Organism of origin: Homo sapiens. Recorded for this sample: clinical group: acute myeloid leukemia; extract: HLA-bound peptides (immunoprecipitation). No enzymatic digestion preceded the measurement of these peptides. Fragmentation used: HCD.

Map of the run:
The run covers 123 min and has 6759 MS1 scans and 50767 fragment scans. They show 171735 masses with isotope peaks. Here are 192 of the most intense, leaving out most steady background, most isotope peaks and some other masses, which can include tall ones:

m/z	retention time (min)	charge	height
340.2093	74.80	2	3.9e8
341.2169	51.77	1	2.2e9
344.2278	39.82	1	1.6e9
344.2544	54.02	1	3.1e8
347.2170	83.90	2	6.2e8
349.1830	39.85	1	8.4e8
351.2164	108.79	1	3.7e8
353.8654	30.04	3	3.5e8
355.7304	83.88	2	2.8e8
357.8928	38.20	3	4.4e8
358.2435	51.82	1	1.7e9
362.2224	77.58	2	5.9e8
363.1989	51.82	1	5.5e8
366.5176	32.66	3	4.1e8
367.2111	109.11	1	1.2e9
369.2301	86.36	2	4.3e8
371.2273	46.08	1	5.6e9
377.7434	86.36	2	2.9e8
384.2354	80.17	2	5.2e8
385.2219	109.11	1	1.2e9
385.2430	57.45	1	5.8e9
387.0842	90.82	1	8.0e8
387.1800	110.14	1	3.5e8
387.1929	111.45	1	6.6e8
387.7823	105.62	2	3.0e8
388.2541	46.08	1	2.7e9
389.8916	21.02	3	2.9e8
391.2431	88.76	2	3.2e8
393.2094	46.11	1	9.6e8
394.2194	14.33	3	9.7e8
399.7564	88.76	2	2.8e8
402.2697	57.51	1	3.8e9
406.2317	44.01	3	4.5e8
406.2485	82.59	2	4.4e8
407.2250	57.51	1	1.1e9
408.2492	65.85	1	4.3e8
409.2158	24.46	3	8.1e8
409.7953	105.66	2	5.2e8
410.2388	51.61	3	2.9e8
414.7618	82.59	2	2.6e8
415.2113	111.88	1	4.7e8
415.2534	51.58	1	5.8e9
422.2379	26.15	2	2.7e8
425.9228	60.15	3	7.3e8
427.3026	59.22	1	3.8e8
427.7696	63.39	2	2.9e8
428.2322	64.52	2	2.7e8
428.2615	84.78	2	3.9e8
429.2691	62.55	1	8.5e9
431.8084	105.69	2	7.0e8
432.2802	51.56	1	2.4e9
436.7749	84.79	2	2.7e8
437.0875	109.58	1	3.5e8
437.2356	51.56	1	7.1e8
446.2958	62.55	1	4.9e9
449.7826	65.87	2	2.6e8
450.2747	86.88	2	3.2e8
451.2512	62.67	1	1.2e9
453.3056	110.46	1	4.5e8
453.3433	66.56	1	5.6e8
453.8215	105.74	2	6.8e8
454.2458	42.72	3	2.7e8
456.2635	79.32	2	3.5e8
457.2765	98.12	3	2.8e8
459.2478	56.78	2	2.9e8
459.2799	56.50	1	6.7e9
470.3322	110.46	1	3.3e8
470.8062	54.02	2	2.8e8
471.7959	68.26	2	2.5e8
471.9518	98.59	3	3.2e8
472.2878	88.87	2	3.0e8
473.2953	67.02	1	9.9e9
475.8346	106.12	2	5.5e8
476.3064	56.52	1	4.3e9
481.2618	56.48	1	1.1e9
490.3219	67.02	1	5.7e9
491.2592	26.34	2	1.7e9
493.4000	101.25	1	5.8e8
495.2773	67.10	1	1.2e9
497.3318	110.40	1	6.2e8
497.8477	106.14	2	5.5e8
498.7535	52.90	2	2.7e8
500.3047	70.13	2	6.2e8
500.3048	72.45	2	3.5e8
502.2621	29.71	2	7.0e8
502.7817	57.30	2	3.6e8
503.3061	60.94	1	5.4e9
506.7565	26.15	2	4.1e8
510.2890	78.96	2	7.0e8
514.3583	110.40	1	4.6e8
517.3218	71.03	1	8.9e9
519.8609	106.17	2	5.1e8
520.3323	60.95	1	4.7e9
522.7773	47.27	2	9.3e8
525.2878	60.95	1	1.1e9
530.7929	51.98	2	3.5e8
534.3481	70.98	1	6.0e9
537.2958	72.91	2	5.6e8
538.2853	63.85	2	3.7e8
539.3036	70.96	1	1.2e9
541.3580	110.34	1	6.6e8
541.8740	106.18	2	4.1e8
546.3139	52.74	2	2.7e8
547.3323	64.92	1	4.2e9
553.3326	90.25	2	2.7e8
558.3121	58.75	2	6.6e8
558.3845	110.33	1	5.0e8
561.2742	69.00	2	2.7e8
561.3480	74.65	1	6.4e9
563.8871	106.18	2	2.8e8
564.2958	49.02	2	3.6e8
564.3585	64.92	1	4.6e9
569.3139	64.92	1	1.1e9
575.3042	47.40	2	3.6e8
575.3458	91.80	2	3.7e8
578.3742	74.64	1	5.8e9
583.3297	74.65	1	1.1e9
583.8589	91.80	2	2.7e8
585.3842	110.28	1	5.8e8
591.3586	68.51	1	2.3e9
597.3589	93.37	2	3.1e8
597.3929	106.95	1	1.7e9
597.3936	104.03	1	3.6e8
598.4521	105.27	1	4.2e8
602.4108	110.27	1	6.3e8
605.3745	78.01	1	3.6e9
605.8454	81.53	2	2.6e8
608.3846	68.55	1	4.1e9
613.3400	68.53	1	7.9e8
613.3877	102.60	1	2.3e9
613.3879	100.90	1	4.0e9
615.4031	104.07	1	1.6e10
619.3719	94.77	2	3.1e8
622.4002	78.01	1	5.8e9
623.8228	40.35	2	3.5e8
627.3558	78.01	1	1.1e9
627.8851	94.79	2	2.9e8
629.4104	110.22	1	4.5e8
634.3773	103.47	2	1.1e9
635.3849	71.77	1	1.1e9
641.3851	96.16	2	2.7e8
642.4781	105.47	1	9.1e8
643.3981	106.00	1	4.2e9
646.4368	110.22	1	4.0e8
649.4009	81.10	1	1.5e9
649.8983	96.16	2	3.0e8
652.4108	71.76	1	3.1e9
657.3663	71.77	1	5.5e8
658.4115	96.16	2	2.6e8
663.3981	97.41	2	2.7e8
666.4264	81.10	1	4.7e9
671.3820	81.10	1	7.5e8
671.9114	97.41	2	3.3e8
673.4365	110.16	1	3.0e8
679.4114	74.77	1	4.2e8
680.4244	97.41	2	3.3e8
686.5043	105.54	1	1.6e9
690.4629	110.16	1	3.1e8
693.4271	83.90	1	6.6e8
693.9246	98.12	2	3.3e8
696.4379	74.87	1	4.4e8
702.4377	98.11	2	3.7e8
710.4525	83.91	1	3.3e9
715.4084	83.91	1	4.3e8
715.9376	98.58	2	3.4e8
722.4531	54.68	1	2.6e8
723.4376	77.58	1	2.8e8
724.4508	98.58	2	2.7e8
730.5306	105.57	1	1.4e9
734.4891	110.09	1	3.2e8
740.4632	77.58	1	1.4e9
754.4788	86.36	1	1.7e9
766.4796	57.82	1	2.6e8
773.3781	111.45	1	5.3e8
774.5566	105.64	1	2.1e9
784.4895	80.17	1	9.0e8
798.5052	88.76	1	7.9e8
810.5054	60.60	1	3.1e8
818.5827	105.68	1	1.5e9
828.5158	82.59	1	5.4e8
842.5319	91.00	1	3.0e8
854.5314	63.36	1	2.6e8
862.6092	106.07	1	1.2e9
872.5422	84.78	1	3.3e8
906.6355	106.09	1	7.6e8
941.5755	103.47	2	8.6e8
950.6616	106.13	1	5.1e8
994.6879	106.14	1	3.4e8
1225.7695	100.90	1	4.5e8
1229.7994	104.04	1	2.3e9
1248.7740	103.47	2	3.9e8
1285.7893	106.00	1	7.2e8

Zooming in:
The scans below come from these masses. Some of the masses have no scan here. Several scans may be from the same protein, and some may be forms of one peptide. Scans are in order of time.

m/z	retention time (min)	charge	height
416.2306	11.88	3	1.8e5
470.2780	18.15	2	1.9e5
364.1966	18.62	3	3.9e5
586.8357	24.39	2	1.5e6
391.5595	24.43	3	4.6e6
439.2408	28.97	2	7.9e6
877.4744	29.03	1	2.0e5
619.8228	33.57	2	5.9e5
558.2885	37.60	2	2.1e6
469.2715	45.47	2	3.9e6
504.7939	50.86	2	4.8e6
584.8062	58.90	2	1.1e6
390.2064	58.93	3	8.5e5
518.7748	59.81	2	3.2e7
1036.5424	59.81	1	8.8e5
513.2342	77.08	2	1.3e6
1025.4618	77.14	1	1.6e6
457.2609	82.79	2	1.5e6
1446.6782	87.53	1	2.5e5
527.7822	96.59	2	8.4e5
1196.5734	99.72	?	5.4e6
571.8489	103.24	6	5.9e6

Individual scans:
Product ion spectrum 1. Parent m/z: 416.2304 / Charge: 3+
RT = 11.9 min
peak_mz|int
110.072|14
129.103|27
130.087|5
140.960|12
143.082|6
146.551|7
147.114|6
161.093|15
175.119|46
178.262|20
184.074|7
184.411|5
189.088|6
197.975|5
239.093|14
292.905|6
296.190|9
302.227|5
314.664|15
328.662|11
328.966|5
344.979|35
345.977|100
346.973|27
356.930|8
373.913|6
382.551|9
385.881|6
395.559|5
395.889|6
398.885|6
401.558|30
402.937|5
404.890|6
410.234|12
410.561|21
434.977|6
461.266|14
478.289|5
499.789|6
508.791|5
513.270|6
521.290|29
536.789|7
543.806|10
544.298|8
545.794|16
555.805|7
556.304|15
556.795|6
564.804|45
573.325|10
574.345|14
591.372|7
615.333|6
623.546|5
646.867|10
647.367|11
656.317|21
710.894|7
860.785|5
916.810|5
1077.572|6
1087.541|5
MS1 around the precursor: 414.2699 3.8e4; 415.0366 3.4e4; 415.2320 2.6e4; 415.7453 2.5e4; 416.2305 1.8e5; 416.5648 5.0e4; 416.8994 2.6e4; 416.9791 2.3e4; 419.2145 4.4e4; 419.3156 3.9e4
Assignment: TSSRSHIFRR (high, 99%)
Source protein: E3 ubiquitin-protein ligase MARCHF7 (MARCHF7, Q9H992)
Assigned peaks: 175.119 = y1, 478.289 = y3, 591.372 = y4, 296.190 = y4++, 573.325 = y9++, 382.551 = y9+++, 189.088 = b2, 656.317 = b6, 328.662 = b6++, 536.789 = b9++, 461.266 = y3-NH3, 574.345 = y4-NH3, 521.290 = y8-NH3++, 564.804 = y9-NH3++, 161.093 = a2, 410.234 = precursor-H2O+++, 410.561 = precursor-NH3+++, 110.072 = imm. H

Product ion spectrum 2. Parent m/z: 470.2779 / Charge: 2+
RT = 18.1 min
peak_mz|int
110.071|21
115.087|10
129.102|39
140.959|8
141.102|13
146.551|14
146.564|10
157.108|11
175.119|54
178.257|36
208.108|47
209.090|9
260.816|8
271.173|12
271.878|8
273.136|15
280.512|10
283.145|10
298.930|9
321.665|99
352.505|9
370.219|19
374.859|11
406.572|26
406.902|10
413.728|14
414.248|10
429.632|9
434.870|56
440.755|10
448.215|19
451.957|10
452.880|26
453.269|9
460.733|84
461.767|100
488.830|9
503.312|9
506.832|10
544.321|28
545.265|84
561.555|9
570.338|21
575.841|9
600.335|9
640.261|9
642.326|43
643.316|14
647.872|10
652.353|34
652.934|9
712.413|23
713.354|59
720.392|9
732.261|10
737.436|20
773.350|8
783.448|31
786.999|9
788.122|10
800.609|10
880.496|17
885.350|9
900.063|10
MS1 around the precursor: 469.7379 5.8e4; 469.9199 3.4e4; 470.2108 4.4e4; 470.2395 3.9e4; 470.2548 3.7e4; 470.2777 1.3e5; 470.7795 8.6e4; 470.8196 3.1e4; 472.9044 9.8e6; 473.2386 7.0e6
Assignment: RAAAPGQLR (high, 99%)
Source protein: Electron transfer flavoprotein subunit alpha, mitochondrial (ETFA, P13804)
Assigned peaks: 175.119 = y1, 570.338 = y5, 712.413 = y7, 783.448 = y8, 370.219 = b4, 652.353 = b7, 157.108 = y1-H2O, 271.173 = y2-NH3, 461.767 = precursor-NH3++

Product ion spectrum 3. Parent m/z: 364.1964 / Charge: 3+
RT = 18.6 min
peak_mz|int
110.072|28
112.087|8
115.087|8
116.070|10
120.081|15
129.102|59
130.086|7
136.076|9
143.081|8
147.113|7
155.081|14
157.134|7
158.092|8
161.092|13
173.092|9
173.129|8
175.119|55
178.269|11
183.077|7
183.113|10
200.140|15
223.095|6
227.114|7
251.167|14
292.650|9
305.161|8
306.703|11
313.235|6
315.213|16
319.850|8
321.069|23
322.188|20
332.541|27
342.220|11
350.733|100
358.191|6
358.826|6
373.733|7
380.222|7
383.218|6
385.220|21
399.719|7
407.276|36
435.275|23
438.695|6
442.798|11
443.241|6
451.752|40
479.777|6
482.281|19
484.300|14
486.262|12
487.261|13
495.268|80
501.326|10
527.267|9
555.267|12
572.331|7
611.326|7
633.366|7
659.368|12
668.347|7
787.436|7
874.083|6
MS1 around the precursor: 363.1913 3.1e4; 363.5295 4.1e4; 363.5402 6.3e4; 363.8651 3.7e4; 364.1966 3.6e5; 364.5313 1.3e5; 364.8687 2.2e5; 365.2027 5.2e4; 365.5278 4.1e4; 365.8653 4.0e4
Compared with scan 1, the neutral mass is about 156.10 Da lighter. The peaks in common include that scan's y1. Shifted by that mass, divided by the ion's charge: that scan's y3 to 322.188 (y2 here), y4 to 435.275 (y3 here), y9++ to 495.268 (y8++ here).
Assignment: TSSRSHIFR (high, 99%)
Source protein: E3 ubiquitin-protein ligase MARCHF7 (MARCHF7, Q9H992)
Assigned peaks: 175.119 = y1, 322.188 = y2, 435.275 = y3, 572.331 = y4, 659.368 = y5, 451.752 = y7++, 495.268 = y8++, 158.092 = y1-NH3, 305.161 = y2-NH3, 399.719 = y6-NH3++, 443.241 = y7-NH3++, 486.262 = y8-H2O++, 161.092 = a2, 358.191 = precursor-H2O+++, 110.072 = imm. H, 112.087 = imm. R-NH3, 120.081 = imm. F

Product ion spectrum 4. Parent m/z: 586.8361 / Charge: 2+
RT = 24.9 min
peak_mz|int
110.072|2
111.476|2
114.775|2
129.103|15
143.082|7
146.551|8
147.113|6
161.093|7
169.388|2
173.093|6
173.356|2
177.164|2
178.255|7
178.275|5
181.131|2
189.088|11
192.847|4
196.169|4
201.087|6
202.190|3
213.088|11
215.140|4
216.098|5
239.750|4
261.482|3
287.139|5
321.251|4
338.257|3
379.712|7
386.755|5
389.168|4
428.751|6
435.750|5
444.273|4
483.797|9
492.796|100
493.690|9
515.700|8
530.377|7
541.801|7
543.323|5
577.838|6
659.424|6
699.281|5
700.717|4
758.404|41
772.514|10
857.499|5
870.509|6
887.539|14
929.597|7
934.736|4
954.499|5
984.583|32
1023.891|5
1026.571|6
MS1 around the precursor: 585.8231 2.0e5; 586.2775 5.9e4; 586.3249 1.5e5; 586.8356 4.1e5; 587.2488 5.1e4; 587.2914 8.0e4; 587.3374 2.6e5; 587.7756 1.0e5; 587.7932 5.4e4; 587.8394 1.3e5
Assignment: STPDLEVRKK (high, 99%)
Source protein: Coatomer subunit beta (COPB1, P53618)
Assigned peaks: 147.113 = y1, 530.377 = y4, 659.424 = y5, 772.514 = y6, 386.755 = y6++, 887.539 = y7, 444.273 = y7++, 984.583 = y8, 492.796 = y8++, 543.323 = y9++, 189.088 = b2, 1026.571 = b9, 129.103 = y1-H2O, 870.509 = y7-NH3, 435.750 = y7-NH3++, 483.797 = y8-H2O++, 161.093 = a2, 577.838 = precursor-H2O++, 213.088 = int PD

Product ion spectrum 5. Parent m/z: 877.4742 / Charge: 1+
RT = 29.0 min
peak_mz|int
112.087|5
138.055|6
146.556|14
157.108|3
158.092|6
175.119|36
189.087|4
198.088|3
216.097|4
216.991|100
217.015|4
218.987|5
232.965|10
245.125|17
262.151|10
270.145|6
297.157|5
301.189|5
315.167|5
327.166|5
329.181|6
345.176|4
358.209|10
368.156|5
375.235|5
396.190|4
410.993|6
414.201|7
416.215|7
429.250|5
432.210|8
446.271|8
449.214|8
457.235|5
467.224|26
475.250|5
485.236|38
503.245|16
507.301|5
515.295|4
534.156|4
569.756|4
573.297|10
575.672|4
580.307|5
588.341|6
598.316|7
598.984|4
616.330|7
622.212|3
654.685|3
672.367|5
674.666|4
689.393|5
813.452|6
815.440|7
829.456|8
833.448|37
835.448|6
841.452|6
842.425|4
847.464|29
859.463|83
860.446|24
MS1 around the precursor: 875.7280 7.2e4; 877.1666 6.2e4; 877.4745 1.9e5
Assignment: STVGSAISR (high, 99%)
Source protein: Tumor protein D54 (TPD52L2, O43399)
Assigned peaks: 175.119 = y1, 262.151 = y2, 375.235 = y3, 446.271 = y4, 689.393 = y7, 189.087 = b2, 345.176 = b4, 432.210 = b5, 503.245 = b6, 616.330 = b7, 157.108 = y1-H2O, 429.250 = y4-NH3, 515.295 = y5-H2O, 573.297 = y6-NH3, 672.367 = y7-NH3, 327.166 = b4-H2O, 414.201 = b5-H2O, 485.236 = b6-H2O, 598.316 = b7-H2O, 475.250 = a6, 859.463 = precursor-H2O, 860.446 = precursor-NH3, 198.088 = int GSA-H2O, 216.097 = int GSA, 315.167 = int VGSA, 329.181 = int GSAI, 112.087 = imm. R-NH3

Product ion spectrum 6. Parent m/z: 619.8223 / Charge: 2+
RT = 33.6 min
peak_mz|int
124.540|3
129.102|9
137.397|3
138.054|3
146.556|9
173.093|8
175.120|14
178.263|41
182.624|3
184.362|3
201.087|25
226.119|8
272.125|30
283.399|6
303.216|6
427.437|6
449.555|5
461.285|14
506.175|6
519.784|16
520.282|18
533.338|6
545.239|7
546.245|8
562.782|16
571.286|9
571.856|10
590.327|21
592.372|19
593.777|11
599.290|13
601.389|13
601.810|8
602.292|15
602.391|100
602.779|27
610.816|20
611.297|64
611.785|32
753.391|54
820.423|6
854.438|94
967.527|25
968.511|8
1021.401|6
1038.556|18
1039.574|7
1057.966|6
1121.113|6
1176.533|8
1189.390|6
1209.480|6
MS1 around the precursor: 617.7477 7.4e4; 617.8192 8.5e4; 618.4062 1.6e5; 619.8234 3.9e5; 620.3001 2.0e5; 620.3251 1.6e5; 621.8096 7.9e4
Assignment: EAALTYEASKR (high, 99%)
Source protein: Gamma-tubulin complex component 6 (TUBGCP6, Q96RT7)
Assigned peaks: 175.120 = y1, 303.216 = y2, 461.285 = y4, 590.327 = y5, 753.391 = y6, 854.438 = y7, 967.527 = y8, 1038.556 = y9, 519.784 = y9++, 201.087 = b2, 272.125 = b3, 173.093 = a2, 610.816 = precursor-H2O++, 520.282 = y9++ iso1

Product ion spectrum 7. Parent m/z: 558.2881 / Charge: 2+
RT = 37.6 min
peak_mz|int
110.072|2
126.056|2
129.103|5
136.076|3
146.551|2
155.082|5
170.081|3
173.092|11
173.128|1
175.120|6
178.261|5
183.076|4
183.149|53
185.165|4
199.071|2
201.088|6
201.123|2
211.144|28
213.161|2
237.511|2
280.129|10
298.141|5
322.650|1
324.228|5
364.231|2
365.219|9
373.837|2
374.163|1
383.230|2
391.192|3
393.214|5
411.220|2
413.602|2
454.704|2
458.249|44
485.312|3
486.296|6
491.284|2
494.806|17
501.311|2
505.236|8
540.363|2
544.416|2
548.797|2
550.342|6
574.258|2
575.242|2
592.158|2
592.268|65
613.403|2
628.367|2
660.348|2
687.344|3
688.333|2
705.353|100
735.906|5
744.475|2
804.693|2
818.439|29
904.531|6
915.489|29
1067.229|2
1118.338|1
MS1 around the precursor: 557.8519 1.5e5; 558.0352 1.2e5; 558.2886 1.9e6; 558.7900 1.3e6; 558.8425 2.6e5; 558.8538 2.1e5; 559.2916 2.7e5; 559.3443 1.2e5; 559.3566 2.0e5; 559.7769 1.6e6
Assignment: EAPIISNSER (high, 99%)
Source protein: E3 ubiquitin-protein ligase MARCHF7 (MARCHF7, Q9H992)
Assigned peaks: 175.120 = y1, 391.192 = y3, 505.236 = y4, 592.268 = y5, 705.353 = y6, 818.439 = y7, 915.489 = y8, 458.249 = y8++, 201.088 = b2, 298.141 = b3, 411.220 = b4, 374.163 = y3-NH3, 574.258 = y5-H2O, 575.242 = y5-NH3, 687.344 = y6-H2O, 688.333 = y6-NH3, 183.076 = b2-H2O, 280.129 = b3-H2O, 393.214 = b4-H2O, 173.092 = a2, 383.230 = a4, 173.128 = int IS-CO, 183.149 = int PI-CO, 201.123 = int IS, 211.144 = int PI, 324.228 = int PII

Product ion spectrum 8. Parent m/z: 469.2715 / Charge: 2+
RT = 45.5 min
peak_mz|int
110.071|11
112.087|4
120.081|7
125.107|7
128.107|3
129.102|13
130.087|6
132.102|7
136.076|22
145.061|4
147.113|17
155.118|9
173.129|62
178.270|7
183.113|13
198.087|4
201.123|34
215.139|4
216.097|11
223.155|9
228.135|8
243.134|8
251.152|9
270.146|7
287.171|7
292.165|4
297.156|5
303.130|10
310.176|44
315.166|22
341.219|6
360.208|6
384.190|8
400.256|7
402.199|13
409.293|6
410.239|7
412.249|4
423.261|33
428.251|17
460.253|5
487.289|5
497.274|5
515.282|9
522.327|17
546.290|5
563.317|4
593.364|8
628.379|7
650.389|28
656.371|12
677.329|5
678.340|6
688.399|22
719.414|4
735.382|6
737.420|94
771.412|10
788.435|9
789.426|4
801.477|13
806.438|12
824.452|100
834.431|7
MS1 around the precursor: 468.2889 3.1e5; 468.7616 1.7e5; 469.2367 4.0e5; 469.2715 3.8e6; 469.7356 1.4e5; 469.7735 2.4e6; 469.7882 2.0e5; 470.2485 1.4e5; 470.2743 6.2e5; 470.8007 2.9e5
Assignment: LSSGAVLYK (high, 99%)
Source protein: Squalene monooxygenase (SQLE, Q14534)
Assigned peaks: 147.113 = y1, 310.176 = y2, 423.261 = y3, 522.327 = y4, 593.364 = y5, 650.389 = y6, 737.420 = y7, 824.452 = y8, 201.123 = b2, 515.282 = b6, 129.102 = y1-H2O, 130.087 = y1-NH3, 292.165 = y2-H2O, 719.414 = y7-H2O, 360.208 = y7-H2O++, 806.438 = y8-H2O, 183.113 = b2-H2O, 270.146 = b3-H2O, 497.274 = b6-H2O, 173.129 = a2, 487.289 = a6, 145.061 = int SG, 198.087 = int SGA-H2O, 216.097 = int SGA, 228.135 = int GAV, 303.130 = int SSGA, 315.166 = int SGAV, 341.219 = int GAVL, 136.076 = imm. Y

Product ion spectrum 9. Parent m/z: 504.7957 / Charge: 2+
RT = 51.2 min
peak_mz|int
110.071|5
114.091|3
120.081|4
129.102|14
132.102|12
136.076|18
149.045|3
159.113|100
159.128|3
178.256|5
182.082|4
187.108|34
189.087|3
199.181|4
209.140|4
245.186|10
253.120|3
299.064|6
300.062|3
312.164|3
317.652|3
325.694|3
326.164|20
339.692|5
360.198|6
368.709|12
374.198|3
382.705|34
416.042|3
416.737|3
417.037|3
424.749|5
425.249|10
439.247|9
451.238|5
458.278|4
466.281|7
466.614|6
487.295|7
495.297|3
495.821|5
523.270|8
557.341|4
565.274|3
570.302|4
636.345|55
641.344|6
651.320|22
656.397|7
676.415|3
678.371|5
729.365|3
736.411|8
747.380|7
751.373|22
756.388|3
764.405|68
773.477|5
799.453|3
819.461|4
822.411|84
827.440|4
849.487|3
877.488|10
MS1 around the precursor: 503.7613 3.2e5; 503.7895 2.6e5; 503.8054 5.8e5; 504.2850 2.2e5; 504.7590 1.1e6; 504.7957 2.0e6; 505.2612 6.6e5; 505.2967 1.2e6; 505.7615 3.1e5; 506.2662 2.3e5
Assignment: KANHAELIL (medium, 70%)
Source protein: Squalene monooxygenase (SQLE, Q14534), if the peptide is right
Assigned peaks: 132.102 = y1, 245.186 = y2, 451.238 = b4, 651.320 = b6, 326.164 = b6++, 764.405 = b7, 382.705 = b7++, 877.488 = b8, 439.247 = b8++, 114.091 = y1-H2O, 317.652 = b6-NH3++, 747.380 = b7-NH3, 736.411 = a7, 110.071 = imm. H

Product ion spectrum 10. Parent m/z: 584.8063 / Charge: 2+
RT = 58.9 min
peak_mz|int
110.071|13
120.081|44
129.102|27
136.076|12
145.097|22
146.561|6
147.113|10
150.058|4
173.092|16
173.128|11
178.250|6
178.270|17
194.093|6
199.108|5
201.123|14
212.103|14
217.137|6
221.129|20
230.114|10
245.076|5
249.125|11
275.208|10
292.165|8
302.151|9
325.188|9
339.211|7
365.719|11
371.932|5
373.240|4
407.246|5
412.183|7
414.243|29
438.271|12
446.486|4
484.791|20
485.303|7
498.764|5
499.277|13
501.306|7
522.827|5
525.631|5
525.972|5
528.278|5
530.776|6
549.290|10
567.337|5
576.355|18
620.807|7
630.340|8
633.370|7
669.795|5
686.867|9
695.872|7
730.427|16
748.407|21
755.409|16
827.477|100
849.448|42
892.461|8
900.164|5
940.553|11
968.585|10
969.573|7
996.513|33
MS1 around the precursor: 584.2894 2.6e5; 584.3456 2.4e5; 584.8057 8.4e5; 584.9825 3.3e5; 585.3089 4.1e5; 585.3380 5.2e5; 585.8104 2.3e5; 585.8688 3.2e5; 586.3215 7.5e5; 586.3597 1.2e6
Assignment: ATFTYFYKK (high, 99%)
Source protein: Squalene monooxygenase (SQLE, Q14534)
Assigned peaks: 147.113 = y1, 275.208 = y2, 438.271 = y3, 748.407 = y5, 849.448 = y6, 996.513 = y7, 498.764 = y7++, 549.290 = y8++, 173.092 = b2, 129.102 = y1-H2O, 302.151 = b3-H2O, 145.097 = a2, 292.165 = a3, 120.081 = imm. F, 136.076 = imm. Y

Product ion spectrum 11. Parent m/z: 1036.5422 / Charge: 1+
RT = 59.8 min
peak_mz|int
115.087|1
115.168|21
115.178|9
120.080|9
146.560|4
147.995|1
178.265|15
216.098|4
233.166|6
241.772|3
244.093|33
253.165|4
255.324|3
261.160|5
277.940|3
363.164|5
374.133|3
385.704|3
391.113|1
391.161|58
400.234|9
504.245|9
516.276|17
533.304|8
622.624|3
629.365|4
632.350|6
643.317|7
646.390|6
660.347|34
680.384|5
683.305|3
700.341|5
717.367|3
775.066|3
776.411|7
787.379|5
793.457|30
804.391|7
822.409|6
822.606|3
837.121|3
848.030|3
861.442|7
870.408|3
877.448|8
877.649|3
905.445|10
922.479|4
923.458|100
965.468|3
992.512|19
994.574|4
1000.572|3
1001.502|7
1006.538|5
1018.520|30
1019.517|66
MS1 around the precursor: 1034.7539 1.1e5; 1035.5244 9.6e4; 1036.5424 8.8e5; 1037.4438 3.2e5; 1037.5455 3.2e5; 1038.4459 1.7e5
Assignment: NEFIRGSTL (high, 99%)
Source protein: Coatomer subunit beta (COPB1, P53618)
Assigned peaks: 533.304 = y5, 646.390 = y6, 793.457 = y7, 244.093 = b2, 391.161 = b3, 504.245 = b4, 660.347 = b5, 717.367 = b6, 905.445 = b8, 516.276 = y5-NH3, 629.365 = y6-NH3, 643.317 = b5-NH3, 700.341 = b6-NH3, 787.379 = b7-NH3, 216.098 = a2, 363.164 = a3, 632.350 = a5, 877.448 = a8, 1019.517 = precursor-NH3, 233.166 = int FI-CO, 261.160 = int FI, 120.080 = imm. F

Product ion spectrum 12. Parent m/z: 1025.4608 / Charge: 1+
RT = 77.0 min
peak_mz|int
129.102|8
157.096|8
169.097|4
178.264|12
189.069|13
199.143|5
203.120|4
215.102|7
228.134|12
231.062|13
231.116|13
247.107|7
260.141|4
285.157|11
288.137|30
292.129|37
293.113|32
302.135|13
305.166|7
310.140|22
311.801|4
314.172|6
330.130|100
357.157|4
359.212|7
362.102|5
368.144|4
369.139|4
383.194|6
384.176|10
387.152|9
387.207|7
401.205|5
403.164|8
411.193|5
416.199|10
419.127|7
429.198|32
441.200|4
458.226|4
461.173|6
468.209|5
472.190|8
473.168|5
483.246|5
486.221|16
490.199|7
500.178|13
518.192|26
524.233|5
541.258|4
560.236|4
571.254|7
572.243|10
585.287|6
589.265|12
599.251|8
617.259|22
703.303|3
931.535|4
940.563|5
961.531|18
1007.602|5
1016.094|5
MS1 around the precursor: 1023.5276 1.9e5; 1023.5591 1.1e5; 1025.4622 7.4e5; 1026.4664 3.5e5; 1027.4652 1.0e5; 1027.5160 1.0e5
Assignment: DDVVMGVQY (high, 99%)
Source protein: Squalene monooxygenase (SQLE, Q14534)
Assigned peaks: 310.140 = y2, 231.062 = b2, 330.130 = b3, 429.198 = b4, 560.236 = b5, 617.259 = b6, 292.129 = y2-H2O, 599.251 = b6-H2O, 302.135 = a3, 401.205 = a4, 589.265 = a6, 285.157 = int GVQ, 288.137 = int VMG, 314.172 = int DVV, 387.207 = int VVMG, 416.199 = int MGVQ

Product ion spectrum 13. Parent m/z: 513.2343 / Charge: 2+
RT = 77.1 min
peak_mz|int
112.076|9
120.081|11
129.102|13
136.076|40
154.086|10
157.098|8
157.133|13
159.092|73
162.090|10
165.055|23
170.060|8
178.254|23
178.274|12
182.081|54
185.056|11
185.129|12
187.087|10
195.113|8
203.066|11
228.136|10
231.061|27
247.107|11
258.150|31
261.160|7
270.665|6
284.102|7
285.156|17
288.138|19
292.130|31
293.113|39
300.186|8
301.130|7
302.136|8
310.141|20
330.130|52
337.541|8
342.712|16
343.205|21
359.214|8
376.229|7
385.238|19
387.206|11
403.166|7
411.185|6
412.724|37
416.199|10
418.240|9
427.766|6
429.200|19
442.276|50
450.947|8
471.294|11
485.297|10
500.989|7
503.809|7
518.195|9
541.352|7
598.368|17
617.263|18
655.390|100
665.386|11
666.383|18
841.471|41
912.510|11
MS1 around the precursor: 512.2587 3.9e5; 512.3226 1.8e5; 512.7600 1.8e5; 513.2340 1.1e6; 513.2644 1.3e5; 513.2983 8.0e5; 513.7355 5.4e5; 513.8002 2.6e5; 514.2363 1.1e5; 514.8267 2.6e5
The same neutral mass as scan 12, at another charge and at about the same time. Recurring here: scan 12's b2, b3, b4, b6 and y2.
Assignment: DDVVMGVQY (high, 99%)
Source protein: Squalene monooxygenase (SQLE, Q14534)
Assigned peaks: 182.081 = y1, 310.141 = y2, 231.061 = b2, 330.130 = b3, 429.200 = b4, 617.263 = b6, 292.130 = y2-H2O, 293.113 = y2-NH3, 411.185 = b4-H2O, 203.066 = a2, 302.136 = a3, 285.156 = int GVQ, 288.138 = int VMG, 387.206 = int VVMG, 416.199 = int MGVQ, 136.076 = imm. Y

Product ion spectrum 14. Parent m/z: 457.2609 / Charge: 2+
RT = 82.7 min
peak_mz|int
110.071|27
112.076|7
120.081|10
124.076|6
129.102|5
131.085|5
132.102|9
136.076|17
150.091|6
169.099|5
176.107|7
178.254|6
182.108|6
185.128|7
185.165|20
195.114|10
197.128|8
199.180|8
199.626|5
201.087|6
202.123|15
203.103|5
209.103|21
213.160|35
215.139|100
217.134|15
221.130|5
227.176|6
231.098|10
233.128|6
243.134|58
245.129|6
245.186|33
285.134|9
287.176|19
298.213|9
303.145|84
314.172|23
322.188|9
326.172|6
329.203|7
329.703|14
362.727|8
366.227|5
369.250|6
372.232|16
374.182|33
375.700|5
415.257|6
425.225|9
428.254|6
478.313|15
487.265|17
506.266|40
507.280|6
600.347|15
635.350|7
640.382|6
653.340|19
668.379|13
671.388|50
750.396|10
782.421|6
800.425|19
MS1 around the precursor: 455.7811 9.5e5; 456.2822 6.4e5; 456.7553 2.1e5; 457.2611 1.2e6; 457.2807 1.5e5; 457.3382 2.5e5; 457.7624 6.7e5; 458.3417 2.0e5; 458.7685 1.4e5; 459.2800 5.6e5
Assignment: LEALIAHF (fairly high, 95%)
Source protein: Kelch domain-containing protein 4 (KLHDC4, Q8TBB5)
Assigned peaks: 303.145 = y2, 374.182 = y3, 487.265 = y4, 600.347 = y5, 671.388 = y6, 800.425 = y7, 243.134 = b2, 314.172 = b3, 285.134 = y2-H2O, 782.421 = y7-H2O, 215.139 = a2, 185.128 = int AL, 199.180 = int LI-CO, 201.087 = int EA, 209.103 = int AH, 227.176 = int LI, 298.213 = int ALI, 322.188 = int IAH, 369.250 = int ALIA, 110.071 = imm. H, 120.081 = imm. F

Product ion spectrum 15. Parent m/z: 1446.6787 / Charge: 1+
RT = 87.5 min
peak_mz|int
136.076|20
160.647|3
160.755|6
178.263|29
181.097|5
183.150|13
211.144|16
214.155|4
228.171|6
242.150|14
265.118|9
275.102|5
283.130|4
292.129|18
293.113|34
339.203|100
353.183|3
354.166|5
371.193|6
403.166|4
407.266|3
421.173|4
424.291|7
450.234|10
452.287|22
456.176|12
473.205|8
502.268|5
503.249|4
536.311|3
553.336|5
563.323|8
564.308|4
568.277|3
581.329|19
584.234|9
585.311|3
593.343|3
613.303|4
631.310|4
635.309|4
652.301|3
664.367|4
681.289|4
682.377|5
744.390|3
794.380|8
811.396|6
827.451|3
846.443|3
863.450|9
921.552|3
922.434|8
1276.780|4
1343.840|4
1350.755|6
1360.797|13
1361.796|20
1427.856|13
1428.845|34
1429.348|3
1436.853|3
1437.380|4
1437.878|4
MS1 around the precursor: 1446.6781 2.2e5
Assignment: YEYQPLQIETY (high, 99%)
Source protein: CDK-activating kinase assembly factor MAT1 (MNAT1, P51948)
Assigned peaks: 283.130 = y2, 863.450 = y7, 293.113 = b2, 456.176 = b3, 584.234 = b4, 681.289 = b5, 794.380 = b6, 922.434 = b7, 635.309 = y5-H2O, 265.118 = a2, 136.076 = imm. Y

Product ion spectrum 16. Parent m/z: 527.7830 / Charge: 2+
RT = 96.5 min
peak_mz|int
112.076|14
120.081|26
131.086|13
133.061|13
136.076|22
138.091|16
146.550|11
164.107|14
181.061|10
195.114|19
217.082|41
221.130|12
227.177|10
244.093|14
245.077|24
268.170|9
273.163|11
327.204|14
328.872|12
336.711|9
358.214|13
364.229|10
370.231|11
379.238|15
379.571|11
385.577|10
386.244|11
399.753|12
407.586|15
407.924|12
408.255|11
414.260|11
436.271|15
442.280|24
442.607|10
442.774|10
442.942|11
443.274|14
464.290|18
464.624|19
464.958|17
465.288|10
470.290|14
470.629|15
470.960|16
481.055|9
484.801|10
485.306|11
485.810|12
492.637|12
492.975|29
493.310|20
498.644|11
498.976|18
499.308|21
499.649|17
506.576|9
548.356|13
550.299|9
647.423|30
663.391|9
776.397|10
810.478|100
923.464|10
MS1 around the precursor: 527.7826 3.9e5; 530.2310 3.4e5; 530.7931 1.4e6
Assignment: DEYVRLFL (fairly high, 95%)
Source protein: Mitochondrial cardiolipin hydrolase (PLD6, Q8N2A8)
Assigned peaks: 548.356 = y4, 647.423 = y5, 245.077 = b2, 776.397 = b6, 923.464 = b7, 217.082 = a2, 120.081 = imm. F, 136.076 = imm. Y

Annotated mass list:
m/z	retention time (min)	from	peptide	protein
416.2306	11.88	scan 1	TSSRSHIFRR	MARCHF7
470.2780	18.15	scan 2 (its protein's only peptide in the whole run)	RAAAPGQLR	ETFA (rests on one peptide)
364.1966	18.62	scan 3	TSSRSHIFR	MARCHF7
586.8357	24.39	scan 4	STPDLEVRKK	COPB1
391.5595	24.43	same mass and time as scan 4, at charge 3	STPDLEVRKK	COPB1
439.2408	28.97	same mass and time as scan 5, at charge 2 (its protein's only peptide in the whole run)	STVGSAISR	TPD52L2 (rests on one peptide)
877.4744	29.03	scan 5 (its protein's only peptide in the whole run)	STVGSAISR	TPD52L2 (rests on one peptide)
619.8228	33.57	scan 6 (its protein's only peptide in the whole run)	EAALTYEASKR	TUBGCP6 (rests on one peptide)
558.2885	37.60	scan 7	EAPIISNSER	MARCHF7
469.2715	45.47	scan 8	LSSGAVLYK	SQLE
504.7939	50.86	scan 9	KANHAELIL (uncertain)	SQLE, if the peptide is right
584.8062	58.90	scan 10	ATFTYFYKK	SQLE
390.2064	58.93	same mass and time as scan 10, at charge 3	ATFTYFYKK	SQLE
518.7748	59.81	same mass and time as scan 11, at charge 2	NEFIRGSTL	COPB1
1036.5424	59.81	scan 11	NEFIRGSTL	COPB1
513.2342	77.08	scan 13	DDVVMGVQY	SQLE
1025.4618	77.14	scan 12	DDVVMGVQY	SQLE
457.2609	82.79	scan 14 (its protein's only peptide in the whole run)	LEALIAHF	KLHDC4 (rests on one peptide)
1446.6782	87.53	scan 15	YEYQPLQIETY	MNAT1
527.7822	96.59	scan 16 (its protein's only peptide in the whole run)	DEYVRLFL	PLD6 (rests on one peptide)
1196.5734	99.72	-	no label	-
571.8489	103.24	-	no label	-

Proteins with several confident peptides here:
- Scans 1, 3 and 7: 3 peptides of E3 ubiquitin-protein ligase MARCHF7 (MARCHF7, Q9H992). These scans cover residues 250-259 and 417-426 of its 704 residues.
- Scans 4 and 11: 2 peptides of Coatomer subunit beta (COPB1, P53618). These scans cover residues 113-121 and 330-339 of its 953 residues.
- Scans 8, 10, 12 and 13: 3 peptides of Squalene monooxygenase (SQLE, Q14534). These scans cover residues 8-16, 257-265 and 548-556 of its 574 residues. Scan 9 may belong here too.